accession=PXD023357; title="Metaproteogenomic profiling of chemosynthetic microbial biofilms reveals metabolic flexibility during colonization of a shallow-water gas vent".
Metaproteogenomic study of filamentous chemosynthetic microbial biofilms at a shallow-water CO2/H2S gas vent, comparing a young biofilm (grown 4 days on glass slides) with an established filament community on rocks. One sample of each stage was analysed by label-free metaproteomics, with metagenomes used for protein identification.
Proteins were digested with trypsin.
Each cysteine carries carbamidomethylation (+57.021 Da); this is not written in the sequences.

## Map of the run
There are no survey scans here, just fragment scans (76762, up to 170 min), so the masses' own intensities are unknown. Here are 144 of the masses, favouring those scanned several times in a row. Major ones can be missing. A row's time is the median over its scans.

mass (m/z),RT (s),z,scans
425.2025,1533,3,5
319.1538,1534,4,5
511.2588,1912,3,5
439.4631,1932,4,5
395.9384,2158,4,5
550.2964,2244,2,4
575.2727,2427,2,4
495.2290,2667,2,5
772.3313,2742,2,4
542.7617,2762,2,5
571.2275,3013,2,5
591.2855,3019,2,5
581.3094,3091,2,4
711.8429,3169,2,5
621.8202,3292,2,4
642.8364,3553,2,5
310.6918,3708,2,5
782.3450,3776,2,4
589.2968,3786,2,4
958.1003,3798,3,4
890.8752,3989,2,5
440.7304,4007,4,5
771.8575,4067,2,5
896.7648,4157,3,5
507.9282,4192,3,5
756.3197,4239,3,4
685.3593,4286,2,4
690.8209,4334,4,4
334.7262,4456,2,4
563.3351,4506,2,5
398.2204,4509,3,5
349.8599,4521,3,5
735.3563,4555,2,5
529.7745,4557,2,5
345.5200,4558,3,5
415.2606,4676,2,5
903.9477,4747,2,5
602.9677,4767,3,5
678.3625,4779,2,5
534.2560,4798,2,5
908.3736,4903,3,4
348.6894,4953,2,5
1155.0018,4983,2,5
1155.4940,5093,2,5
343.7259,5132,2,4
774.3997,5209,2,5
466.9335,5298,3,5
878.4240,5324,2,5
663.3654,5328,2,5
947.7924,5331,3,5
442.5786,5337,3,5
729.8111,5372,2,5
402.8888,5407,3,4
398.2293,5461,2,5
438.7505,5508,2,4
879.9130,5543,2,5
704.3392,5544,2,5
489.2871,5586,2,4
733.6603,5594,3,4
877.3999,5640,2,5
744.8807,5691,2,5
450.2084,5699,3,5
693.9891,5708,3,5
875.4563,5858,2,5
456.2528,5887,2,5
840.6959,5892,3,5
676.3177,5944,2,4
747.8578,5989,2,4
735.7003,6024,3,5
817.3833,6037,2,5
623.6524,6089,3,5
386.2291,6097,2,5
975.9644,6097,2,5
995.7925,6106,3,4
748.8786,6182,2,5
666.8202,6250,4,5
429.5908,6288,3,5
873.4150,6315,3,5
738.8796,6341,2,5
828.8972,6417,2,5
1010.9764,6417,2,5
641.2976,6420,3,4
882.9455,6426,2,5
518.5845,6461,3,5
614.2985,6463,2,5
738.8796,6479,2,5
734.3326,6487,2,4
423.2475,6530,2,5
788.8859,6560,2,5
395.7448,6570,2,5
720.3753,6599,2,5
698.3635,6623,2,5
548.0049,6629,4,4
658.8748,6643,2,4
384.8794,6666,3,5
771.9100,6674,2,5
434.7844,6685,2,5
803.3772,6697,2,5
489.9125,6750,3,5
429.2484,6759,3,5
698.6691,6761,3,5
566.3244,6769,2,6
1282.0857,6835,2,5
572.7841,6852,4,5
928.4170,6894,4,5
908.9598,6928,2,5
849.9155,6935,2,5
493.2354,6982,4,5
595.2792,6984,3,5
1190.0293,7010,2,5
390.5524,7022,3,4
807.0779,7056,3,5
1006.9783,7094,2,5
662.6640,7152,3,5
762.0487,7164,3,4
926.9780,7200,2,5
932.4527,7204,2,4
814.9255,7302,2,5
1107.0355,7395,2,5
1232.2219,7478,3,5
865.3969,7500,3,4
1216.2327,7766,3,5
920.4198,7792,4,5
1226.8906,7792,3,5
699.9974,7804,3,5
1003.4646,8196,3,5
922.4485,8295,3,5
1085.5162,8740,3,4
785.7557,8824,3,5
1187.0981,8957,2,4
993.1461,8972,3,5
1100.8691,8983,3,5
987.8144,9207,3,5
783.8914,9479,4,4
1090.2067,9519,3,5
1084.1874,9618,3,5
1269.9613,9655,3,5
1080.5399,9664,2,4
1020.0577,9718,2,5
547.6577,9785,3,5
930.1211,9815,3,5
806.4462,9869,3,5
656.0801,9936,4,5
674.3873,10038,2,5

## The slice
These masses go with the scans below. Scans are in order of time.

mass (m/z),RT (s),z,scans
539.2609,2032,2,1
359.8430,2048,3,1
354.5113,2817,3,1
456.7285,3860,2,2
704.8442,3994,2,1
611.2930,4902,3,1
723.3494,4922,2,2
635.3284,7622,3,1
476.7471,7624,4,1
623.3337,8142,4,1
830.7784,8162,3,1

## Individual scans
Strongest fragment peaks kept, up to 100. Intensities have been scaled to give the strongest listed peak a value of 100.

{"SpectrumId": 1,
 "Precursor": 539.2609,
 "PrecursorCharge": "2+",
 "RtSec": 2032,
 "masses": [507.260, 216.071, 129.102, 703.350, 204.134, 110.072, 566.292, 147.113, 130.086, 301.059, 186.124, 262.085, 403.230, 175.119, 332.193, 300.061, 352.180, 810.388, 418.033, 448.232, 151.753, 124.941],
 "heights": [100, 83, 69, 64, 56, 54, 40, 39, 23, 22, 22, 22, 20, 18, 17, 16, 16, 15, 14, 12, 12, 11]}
Best match: GGM[Oxidation]LHYAQGK (0.99)
Labelled peaks: imm. H at 110.072 | y1-H2O at 129.102 | y1-NH3 at 130.086 | y1 at 147.113 | y2-H2O at 186.124 | y2 at 204.134 | b3 at 262.085 | y3 at 332.193 | y6++ at 352.180 | y4 at 403.230 | b5-CH4SO at 448.232 | precursor-CH4SO++ at 507.260 | y5 at 566.292 | y6 at 703.350 | b8-CH4SO at 810.388

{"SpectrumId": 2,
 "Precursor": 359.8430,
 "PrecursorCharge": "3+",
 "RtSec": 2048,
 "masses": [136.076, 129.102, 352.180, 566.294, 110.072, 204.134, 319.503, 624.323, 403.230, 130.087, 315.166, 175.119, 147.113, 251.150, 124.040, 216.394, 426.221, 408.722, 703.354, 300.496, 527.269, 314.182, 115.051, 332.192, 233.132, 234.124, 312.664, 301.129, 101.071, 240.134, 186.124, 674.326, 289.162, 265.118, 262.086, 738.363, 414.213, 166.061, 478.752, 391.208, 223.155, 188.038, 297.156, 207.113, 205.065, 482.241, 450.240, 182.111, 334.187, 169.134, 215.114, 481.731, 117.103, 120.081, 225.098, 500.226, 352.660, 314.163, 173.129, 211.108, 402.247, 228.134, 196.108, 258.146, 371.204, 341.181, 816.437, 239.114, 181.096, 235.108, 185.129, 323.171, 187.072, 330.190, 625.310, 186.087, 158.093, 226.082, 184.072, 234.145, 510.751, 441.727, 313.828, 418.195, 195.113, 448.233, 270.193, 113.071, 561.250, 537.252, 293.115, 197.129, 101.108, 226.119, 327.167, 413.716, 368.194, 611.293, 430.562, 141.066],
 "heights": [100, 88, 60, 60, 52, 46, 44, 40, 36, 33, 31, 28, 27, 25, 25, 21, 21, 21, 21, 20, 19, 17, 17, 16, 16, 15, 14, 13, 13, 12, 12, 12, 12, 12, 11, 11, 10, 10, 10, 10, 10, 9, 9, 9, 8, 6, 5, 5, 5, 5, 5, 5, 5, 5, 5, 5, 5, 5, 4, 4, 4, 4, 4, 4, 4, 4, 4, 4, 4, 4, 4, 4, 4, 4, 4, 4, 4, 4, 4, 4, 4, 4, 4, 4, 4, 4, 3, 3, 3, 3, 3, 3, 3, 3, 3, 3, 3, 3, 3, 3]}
The same neutral mass as scan 1, in a different charge state and at about the same time. The peaks in common include that scan's b3, y1, y2, y3, y4, y5, y6 and y6++.
Best match: GGM[Oxidation]LHYAQGK (0.99)
Labelled peaks: imm. Q at 101.071 | imm. K at 101.108 | imm. H at 110.072 | b2 at 115.051 | y1-H2O at 129.102 | y1-NH3 at 130.087 | imm. Y at 136.076 | y1 at 147.113 | internal-QG-CO at 158.093 | internal-QG at 186.087 | y2-H2O at 186.124 | y2 at 204.134 | internal-GM[Oxidation] at 205.065 | internal-YA-CO at 207.113 | internal-LH-CO at 223.155 | internal-YA at 235.108 | internal-LH at 251.150 | b3 at 262.086 | internal-HY at 301.129 | y3-H2O at 314.182 | y3-NH3 at 315.166 | y3 at 332.192 | y6++ at 352.180 | y4 at 403.230 | y7++ at 408.722 | internal-LHY at 414.213 | b5-CH4SO at 448.233 | y8-CH4SO++ at 450.240 | y9-CH4SO++ at 478.752 | y8++ at 482.241 | internal-HYAQ at 500.226 | y9++ at 510.751 | internal-M[Oxidation]LHY at 561.250 | y5 at 566.294 | b6-CH4SO at 611.293 | y6 at 703.354 | y7 at 816.437

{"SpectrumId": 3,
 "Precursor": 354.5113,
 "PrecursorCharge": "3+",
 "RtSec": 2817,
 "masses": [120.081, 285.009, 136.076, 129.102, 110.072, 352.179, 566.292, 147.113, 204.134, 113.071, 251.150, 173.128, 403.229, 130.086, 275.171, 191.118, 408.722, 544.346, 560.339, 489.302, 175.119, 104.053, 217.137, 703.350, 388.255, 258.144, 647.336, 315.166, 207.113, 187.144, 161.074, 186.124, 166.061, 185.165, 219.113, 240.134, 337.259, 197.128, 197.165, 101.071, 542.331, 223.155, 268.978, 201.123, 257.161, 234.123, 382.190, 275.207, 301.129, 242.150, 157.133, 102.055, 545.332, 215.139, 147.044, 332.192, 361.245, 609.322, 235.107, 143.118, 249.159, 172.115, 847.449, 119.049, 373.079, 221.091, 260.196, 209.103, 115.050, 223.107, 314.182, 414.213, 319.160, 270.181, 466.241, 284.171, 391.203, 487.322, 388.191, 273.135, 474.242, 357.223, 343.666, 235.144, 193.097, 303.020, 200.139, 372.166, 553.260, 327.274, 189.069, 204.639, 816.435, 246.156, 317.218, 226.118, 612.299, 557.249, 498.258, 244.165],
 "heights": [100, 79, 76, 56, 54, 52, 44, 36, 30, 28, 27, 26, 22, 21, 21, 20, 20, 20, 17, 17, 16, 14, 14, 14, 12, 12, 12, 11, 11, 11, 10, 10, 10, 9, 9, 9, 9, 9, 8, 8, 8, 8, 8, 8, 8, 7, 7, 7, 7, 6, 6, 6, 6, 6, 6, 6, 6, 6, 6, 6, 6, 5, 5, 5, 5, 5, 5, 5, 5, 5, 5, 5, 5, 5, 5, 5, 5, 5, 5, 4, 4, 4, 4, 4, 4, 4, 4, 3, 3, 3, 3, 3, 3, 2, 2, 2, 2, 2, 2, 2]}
Against scan 2, the neutral mass is about 16.00 Da lighter. Recurring here: scan 2's y2, y3, y4, y5, y6, y6++, y7 and y7++. Moved by the same mass, divided by the ion's charge: scan 2's y8++ to 474.242.
Best match: GGMLHYAQGK (0.99)
Labelled peaks: imm. Q at 101.071 | imm. M at 104.053 | imm. H at 110.072 | b2 at 115.050 | y1-H2O at 129.102 | y1-NH3 at 130.086 | imm. Y at 136.076 | y1 at 147.113 | y2-H2O at 186.124 | y2 at 204.134 | y3-H2O at 314.182 | y3-NH3 at 315.166 | y3 at 332.192 | y6-NH3++ at 343.666 | y6++ at 352.179 | internal-HYA at 372.166 | internal-MLH at 382.190 | y4 at 403.229 | y7++ at 408.722 | internal-LHY at 414.213 | y8++ at 474.242 | y5 at 566.292 | y6 at 703.350 | y7 at 816.435
Likely interfering peptide: YGVIAGK [z=2] - b2 at 221.091 | y3 at 275.171 | y4 at 388.255 | y5 at 487.322 | y6 at 544.346

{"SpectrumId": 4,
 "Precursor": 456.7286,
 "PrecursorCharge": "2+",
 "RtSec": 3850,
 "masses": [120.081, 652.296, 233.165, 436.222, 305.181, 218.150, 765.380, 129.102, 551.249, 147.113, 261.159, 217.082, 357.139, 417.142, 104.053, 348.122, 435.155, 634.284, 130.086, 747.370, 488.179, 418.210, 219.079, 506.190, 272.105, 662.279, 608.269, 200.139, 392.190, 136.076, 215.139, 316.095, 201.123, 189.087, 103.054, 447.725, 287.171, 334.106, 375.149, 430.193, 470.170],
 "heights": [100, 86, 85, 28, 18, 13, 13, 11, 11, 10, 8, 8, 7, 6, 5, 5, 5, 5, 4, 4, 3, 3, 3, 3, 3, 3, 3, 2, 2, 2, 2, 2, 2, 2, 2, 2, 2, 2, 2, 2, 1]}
Best match: FITDMSAK (0.99)
Labelled peaks: imm. M at 104.053 | imm. F at 120.081 | y1-H2O at 129.102 | y1-NH3 at 130.086 | y1 at 147.113 | internal-TD-CO at 189.087 | y2-H2O at 200.139 | y2-NH3 at 201.123 | internal-IT at 215.139 | internal-TD at 217.082 | y2 at 218.150 | internal-MS at 219.079 | a2 at 233.165 | b2 at 261.159 | y3-H2O at 287.171 | y3 at 305.181 | internal-DMS-H2O at 316.095 | internal-DMS at 334.106 | internal-TDM at 348.122 | y4-H2O at 418.210 | internal-TDMS at 435.155 | y4 at 436.222 | precursor-H2O++ at 447.725 | y5 at 551.249 | b5 at 608.269 | y6-H2O at 634.284 | y6 at 652.296 | y7-H2O at 747.370 | y7 at 765.380

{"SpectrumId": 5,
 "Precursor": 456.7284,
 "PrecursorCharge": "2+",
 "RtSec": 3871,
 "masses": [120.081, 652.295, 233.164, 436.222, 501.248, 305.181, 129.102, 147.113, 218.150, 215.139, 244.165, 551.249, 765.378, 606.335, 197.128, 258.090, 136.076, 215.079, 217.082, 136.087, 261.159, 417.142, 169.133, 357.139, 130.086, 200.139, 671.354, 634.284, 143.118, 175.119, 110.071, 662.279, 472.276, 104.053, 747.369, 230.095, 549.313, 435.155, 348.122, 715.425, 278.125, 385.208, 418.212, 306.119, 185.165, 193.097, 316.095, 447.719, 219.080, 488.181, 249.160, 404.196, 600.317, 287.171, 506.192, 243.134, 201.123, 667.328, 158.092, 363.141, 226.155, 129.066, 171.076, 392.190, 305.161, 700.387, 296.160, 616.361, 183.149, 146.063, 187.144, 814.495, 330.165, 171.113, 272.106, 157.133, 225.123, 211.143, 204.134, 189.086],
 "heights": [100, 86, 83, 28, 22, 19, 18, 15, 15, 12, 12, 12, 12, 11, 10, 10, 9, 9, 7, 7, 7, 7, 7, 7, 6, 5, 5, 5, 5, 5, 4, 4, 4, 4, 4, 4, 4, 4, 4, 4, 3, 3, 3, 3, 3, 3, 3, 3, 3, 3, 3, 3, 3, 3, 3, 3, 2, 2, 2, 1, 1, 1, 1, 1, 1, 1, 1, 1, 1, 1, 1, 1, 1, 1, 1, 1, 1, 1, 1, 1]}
The same precursor as scan 4 and at about the same time. Recurring here: that scan's b2, y1, y2, y3, y4, y5, y6 and y7.
Best match: FITDMSAK (0.99)
Labelled peaks: imm. M at 104.053 | imm. F at 120.081 | y1-H2O at 129.102 | y1-NH3 at 130.086 | y1 at 147.113 | internal-IT-CO at 187.144 | internal-TD-CO at 189.086 | internal-IT-H2O at 197.128 | y2-H2O at 200.139 | y2-NH3 at 201.123 | internal-IT at 215.139 | internal-TD at 217.082 | y2 at 218.150 | internal-MS at 219.080 | a2 at 233.164 | b2 at 261.159 | y3-H2O at 287.171 | y3 at 305.181 | internal-ITD at 330.165 | internal-TDM at 348.122 | y4-H2O at 418.212 | internal-TDMS at 435.155 | y4 at 436.222 | precursor-H2O++ at 447.719 | y5 at 551.249 | y6-H2O at 634.284 | y6 at 652.295 | y7-H2O at 747.369 | y7 at 765.378

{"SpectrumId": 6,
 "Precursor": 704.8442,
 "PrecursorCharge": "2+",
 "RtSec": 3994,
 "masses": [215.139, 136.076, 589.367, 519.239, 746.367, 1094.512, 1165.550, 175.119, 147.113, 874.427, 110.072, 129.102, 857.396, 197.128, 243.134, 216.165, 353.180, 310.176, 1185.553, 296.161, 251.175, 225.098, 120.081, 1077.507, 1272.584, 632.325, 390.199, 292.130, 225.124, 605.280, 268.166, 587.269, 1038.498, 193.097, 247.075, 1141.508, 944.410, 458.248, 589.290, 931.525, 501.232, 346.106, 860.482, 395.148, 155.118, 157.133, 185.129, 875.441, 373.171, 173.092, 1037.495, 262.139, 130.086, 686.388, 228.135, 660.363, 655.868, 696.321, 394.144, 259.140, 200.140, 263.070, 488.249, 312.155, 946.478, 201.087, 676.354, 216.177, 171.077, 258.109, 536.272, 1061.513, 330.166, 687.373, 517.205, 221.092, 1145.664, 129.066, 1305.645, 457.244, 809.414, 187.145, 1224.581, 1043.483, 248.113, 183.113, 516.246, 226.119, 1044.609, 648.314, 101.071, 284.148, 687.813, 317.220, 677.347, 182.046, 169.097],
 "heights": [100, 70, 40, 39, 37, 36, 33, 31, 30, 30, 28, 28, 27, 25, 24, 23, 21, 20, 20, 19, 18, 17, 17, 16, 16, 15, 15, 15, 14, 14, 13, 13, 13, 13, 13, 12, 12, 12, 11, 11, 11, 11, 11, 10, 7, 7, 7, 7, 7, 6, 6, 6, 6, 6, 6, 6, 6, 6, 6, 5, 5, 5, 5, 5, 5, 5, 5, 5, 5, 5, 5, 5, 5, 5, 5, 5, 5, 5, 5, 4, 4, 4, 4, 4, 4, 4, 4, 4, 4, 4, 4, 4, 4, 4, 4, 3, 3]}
Best match: ELAGYQNIEQDK picked at isotope +1 (0.99)
Labelled peaks: imm. Q at 101.071 | internal-AG at 129.066 | y1-H2O at 129.102 | y1-NH3 at 130.086 | imm. Y at 136.076 | y1 at 147.113 | internal-LA-CO at 157.133 | internal-LA at 185.129 | internal-GY-CO at 193.097 | internal-NI-CO at 200.140 | a2 at 215.139 | internal-GY at 221.092 | b2-H2O at 225.124 | internal-NI at 228.135 | b2 at 243.134 | internal-EQ at 258.109 | y2 at 262.139 | internal-YQ at 292.130 | b3-H2O at 296.161 | b4-H2O at 353.180 | y3-NH3 at 373.171 | y3 at 390.199 | y4-H2O at 501.232 | b5-H2O at 516.246 | y4 at 519.239 | y5 at 632.325 | y6 at 746.367 | y7-NH3 at 857.396 | y7 at 874.427 | y8 at 1037.495 | y8 13C at 1038.498 | y9 at 1094.512 | y10 at 1165.550

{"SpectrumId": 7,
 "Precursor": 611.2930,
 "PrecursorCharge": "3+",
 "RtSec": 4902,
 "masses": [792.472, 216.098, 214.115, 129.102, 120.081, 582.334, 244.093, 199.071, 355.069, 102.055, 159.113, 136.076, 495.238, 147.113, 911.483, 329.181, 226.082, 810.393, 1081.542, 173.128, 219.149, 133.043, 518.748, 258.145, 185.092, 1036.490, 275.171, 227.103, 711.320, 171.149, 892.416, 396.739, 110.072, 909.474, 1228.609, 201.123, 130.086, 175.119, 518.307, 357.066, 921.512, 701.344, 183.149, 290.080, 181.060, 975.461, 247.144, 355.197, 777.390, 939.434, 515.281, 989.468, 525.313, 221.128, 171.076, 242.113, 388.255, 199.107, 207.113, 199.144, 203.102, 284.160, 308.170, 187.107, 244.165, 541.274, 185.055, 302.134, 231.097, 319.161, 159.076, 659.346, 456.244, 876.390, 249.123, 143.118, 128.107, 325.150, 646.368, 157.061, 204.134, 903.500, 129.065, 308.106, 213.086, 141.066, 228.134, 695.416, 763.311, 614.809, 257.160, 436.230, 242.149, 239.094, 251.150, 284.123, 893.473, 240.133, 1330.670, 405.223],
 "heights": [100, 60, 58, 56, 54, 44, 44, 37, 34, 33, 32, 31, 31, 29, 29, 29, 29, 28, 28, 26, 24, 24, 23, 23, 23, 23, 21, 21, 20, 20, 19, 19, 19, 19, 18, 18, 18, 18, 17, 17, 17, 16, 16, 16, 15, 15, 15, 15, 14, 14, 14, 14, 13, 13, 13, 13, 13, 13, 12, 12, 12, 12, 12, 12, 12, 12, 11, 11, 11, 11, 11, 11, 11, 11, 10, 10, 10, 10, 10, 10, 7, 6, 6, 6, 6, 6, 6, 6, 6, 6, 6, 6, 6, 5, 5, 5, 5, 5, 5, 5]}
Best match: unassigned

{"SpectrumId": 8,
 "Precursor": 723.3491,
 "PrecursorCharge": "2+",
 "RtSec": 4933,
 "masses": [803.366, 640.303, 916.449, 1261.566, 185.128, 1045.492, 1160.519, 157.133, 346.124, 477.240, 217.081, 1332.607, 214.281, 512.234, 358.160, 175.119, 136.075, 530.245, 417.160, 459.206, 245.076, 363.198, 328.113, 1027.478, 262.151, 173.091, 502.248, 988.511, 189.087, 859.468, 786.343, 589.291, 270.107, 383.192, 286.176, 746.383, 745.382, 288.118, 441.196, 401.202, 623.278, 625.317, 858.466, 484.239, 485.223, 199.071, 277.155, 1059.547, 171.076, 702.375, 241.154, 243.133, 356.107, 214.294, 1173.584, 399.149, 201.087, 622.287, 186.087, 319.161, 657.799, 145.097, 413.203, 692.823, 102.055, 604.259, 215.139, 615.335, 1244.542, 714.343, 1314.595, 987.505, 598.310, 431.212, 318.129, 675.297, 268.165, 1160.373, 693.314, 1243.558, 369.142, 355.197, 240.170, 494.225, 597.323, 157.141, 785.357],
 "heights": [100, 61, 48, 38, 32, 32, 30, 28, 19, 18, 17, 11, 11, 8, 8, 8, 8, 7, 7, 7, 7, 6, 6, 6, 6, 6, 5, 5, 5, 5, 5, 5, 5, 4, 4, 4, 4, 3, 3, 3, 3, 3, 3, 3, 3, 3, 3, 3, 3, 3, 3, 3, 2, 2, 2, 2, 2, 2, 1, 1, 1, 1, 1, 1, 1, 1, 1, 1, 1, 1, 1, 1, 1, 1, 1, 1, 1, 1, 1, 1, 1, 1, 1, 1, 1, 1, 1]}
Best match: no confident match

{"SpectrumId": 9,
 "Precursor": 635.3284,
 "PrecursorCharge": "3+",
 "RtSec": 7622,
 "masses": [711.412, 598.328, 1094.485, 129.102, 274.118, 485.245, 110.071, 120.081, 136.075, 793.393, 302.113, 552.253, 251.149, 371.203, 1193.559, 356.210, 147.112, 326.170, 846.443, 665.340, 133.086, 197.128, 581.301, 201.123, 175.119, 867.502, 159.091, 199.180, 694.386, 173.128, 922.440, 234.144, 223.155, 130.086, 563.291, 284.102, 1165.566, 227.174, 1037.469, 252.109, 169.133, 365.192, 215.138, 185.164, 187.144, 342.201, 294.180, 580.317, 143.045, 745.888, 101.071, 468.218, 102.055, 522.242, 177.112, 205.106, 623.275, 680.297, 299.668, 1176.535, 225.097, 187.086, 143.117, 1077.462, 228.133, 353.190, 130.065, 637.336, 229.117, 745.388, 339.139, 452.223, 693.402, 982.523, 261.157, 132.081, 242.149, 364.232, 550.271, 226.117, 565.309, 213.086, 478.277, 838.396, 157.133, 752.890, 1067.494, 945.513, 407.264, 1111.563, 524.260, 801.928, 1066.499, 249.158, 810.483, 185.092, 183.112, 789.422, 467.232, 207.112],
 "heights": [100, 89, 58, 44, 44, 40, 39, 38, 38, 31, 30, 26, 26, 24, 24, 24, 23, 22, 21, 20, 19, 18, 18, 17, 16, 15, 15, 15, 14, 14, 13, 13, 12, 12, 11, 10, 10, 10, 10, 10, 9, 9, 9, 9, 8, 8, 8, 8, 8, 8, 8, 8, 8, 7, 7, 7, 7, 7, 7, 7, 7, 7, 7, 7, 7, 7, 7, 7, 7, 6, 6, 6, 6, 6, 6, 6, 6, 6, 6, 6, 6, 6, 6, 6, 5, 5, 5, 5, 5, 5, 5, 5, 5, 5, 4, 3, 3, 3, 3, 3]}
Best match: DWLHLQEDGVIINHSK (0.98)
Labelled peaks: imm. Q at 101.071 | imm. E at 102.055 | imm. H at 110.071 | y1-H2O at 129.102 | y1-NH3 at 130.086 | y1 at 147.112 | imm. W at 159.091 | internal-II-CO at 199.180 | internal-LH-CO at 223.155 | internal-HS at 225.097 | internal-II at 227.174 | internal-IN at 228.133 | y2 at 234.144 | internal-LQ at 242.149 | internal-LH at 251.149 | internal-NH at 252.109 | a2 at 274.118 | b2-H2O at 284.102 | y5++ at 299.668 | b2 at 302.113 | internal-NHS at 339.139 | y3-H2O at 353.190 | y6++ at 356.210 | internal-LHL at 364.232 | internal-INH at 365.192 | y3 at 371.203 | internal-INHS at 452.223 | y4-H2O at 467.232 | y4-NH3 at 468.218 | internal-IINH at 478.277 | y4 at 485.245 | a4 at 524.260 | b4 at 552.253 | y5-H2O at 580.317 | y5-NH3 at 581.301 | y5 at 598.328 | b5 at 665.340 | y6-H2O at 693.402 | y6-NH3 at 694.386 | y6 at 711.412 | y13++ at 745.388 | y13++ 13C at 745.888 | b6 at 793.393 | y14++ at 801.928 | y7 at 810.483 | y8 at 867.502 | b7 at 922.440 | y9 at 982.523 | b8 at 1037.469 | b9-NH3 at 1077.462 | b9 at 1094.485 | y10 at 1111.563 | a10 at 1165.566 | b10-NH3 at 1176.535 | b10 at 1193.559

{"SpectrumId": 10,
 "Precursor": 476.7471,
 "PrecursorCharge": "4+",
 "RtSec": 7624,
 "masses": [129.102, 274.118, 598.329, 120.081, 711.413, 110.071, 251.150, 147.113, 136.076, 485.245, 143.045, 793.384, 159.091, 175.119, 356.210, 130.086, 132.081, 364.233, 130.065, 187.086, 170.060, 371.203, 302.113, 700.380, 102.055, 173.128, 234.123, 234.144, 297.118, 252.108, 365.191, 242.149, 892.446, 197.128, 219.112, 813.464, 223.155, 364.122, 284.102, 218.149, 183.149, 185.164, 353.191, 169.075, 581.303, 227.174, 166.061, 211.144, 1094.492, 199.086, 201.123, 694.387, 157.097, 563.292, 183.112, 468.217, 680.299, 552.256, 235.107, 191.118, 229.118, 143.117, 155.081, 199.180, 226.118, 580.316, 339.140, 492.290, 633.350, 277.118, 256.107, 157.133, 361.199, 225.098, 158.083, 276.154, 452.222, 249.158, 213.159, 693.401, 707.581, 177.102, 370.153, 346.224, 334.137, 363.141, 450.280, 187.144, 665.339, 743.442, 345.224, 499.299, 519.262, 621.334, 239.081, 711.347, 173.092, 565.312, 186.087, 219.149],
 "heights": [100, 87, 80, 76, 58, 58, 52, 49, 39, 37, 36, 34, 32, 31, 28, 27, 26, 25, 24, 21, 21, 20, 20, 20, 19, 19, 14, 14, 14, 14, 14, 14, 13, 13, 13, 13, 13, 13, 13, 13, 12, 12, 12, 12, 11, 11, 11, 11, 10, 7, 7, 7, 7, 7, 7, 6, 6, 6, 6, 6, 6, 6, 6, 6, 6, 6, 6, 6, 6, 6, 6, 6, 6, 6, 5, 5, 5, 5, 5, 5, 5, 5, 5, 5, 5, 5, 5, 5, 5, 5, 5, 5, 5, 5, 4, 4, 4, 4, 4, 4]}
The same neutral mass as scan 9, in a different charge state and at about the same time. The peaks in common include that scan's b9, y1, y2, y3, y4, y5, y6 and y6++.
Best match: DWLHLQEDGVIINHSK (0.98)
Labelled peaks: imm. E at 102.055 | imm. H at 110.071 | y1-H2O at 129.102 | y1-NH3 at 130.086 | y1 at 147.113 | internal-GV at 157.097 | imm. W at 159.091 | y3-H2O++ at 177.102 | internal-VI-CO at 185.164 | internal-II-CO at 199.180 | internal-VI at 213.159 | internal-LH-CO at 223.155 | internal-HS at 225.098 | internal-II at 227.174 | y4-H2O++ at 234.123 | y2 at 234.144 | internal-LQ at 242.149 | internal-LH at 251.150 | internal-NH at 252.108 | a2 at 274.118 | b2-H2O at 284.102 | b2 at 302.113 | internal-NHS at 339.140 | y3-H2O at 353.191 | y6++ at 356.210 | internal-LHL at 364.233 | internal-INH at 365.191 | y3 at 371.203 | internal-INHS at 452.222 | y4-NH3 at 468.217 | y4 at 485.245 | internal-LHLQ at 492.290 | b4 at 552.256 | y5-H2O at 580.316 | y5-NH3 at 581.303 | y5 at 598.329 | b5 at 665.339 | y6-H2O at 693.401 | y6-NH3 at 694.387 | y6 at 711.413 | b9 at 1094.492

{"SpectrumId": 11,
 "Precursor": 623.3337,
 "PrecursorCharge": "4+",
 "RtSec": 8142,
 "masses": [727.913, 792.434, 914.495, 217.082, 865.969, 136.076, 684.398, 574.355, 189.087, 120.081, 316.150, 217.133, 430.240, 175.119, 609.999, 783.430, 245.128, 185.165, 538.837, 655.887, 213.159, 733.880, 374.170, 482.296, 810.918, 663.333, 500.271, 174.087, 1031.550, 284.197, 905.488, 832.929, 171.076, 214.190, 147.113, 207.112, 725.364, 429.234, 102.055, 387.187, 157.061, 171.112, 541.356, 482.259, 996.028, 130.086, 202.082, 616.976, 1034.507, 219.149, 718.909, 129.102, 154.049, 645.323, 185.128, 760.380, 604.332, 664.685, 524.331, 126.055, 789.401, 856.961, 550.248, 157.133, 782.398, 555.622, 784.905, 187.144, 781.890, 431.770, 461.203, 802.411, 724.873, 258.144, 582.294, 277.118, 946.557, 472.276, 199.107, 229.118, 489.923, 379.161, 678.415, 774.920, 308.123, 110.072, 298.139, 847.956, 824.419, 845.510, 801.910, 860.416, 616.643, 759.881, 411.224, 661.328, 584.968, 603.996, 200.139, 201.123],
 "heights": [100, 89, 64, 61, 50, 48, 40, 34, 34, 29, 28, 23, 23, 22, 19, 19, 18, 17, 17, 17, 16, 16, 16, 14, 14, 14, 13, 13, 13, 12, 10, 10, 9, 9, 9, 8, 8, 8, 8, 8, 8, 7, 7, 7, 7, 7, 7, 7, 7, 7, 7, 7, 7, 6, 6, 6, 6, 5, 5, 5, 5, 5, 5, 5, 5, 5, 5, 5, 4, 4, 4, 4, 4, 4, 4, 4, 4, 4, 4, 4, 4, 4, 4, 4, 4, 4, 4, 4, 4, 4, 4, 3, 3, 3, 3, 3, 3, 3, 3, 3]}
Best match: SEVIAYPFESGYAITLAHPLRR (0.99)
Labelled peaks: imm. E at 102.055 | imm. H at 110.072 | imm. F at 120.081 | imm. Y at 136.076 | internal-IA-CO at 157.133 | y1 at 175.119 | internal-IA at 185.128 | internal-VI-CO at 185.165 | a2 at 189.087 | internal-EV-CO at 201.123 | internal-VI at 213.159 | b2 at 217.082 | internal-PF-CO at 217.133 | internal-EV at 229.118 | internal-PF at 245.128 | internal-FE at 277.118 | internal-VIA at 284.197 | b3-H2O at 298.139 | internal-SGY at 308.123 | b3 at 316.150 | internal-PFE at 374.170 | internal-SGYA at 379.161 | b4-H2O at 411.224 | b4 at 429.234 | y7++ at 431.770 | internal-PFES at 461.203 | a5 at 472.276 | b5-H2O at 482.259 | y8++ at 482.296 | b5 at 500.271 | y4-NH3 at 524.331 | y9++ at 538.837 | y4 at 541.356 | y10++ at 574.355 | y16+++ at 609.999 | b6-H2O at 645.323 | y11++ at 655.887 | b6 at 663.333 | y5 at 678.415 | y12++ at 684.398 | y13-H2O++ at 718.909 | y13++ at 727.913 | b7 at 760.380 | y14-H2O++ at 783.430 | y14++ at 792.434 | y7-NH3 at 845.510 | y15-H2O++ at 856.961 | y15++ at 865.969 | y16-H2O++ at 905.488 | y16++ at 914.495 | y8-NH3 at 946.557 | y17++ at 996.028 | y18++ at 1031.550

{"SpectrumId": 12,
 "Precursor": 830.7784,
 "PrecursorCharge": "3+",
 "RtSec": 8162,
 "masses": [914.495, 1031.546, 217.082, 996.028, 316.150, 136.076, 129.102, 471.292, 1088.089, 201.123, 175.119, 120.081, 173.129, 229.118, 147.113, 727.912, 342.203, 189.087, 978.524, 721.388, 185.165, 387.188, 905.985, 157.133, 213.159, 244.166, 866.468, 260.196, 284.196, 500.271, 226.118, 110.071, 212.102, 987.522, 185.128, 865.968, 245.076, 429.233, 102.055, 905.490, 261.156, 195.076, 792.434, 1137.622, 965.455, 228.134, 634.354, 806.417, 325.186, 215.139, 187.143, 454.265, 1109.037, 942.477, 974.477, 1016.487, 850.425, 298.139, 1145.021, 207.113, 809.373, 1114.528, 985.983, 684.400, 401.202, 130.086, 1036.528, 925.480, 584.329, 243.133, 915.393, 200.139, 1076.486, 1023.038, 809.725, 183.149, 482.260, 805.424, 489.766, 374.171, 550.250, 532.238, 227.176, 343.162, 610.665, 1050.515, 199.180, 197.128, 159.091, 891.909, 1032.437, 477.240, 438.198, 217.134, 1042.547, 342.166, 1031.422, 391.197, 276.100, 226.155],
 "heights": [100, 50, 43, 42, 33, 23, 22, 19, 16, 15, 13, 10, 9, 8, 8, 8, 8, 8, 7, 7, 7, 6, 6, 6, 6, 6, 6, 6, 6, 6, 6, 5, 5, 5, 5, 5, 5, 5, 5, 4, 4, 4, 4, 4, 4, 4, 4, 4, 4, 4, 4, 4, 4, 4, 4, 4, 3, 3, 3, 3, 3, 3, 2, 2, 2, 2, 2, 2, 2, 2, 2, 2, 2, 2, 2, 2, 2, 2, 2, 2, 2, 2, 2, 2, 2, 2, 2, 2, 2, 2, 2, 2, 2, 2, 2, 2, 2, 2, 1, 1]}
The same neutral mass as scan 11, at another charge and at about the same time. Recurring here: that scan's y1, y12++, y13++, y14++, y15++, y16++, y17++ and y18++.
Best match: SEVIAYPFESGYAITLAHPLRR (0.90)
Labelled peaks: imm. E at 102.055 | imm. H at 110.071 | imm. F at 120.081 | imm. Y at 136.076 | internal-IA-CO at 157.133 | y1 at 175.119 | internal-IA at 185.128 | internal-VI-CO at 185.165 | internal-IT-CO at 187.143 | a2 at 189.087 | internal-IT-H2O at 197.128 | internal-EV-CO at 201.123 | internal-VI at 213.159 | internal-IT at 215.139 | b2 at 217.082 | internal-EV at 229.118 | internal-VIA at 284.196 | b3-H2O at 298.139 | b3 at 316.150 | internal-EVI at 342.203 | internal-PFE at 374.171 | b4 at 429.233 | b5-H2O at 482.260 | b5 at 500.271 | y12++ at 684.400 | y13++ at 727.912 | y14++ at 792.434 | y15++ at 865.968 | y15++ 13C at 866.468 | y16-H2O++ at 905.490 | y16-NH3++ at 905.985 | y16++ at 914.495 | y17-NH3++ at 987.522 | y17++ at 996.028 | y18-NH3++ at 1023.038 | y18++ at 1031.546 | y19++ at 1088.089 | y20++ at 1137.622

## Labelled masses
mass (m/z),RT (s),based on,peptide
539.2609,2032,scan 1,GGM[Oxidation]LHYAQGK
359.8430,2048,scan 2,GGM[Oxidation]LHYAQGK
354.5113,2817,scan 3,GGMLHYAQGK
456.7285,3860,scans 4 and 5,FITDMSAK
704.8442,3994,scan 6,ELAGYQNIEQDK picked at isotope +1
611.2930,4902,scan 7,unknown
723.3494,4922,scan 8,unknown
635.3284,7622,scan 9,DWLHLQEDGVIINHSK
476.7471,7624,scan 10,DWLHLQEDGVIINHSK
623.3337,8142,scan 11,SEVIAYPFESGYAITLAHPLRR
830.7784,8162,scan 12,SEVIAYPFESGYAITLAHPLRR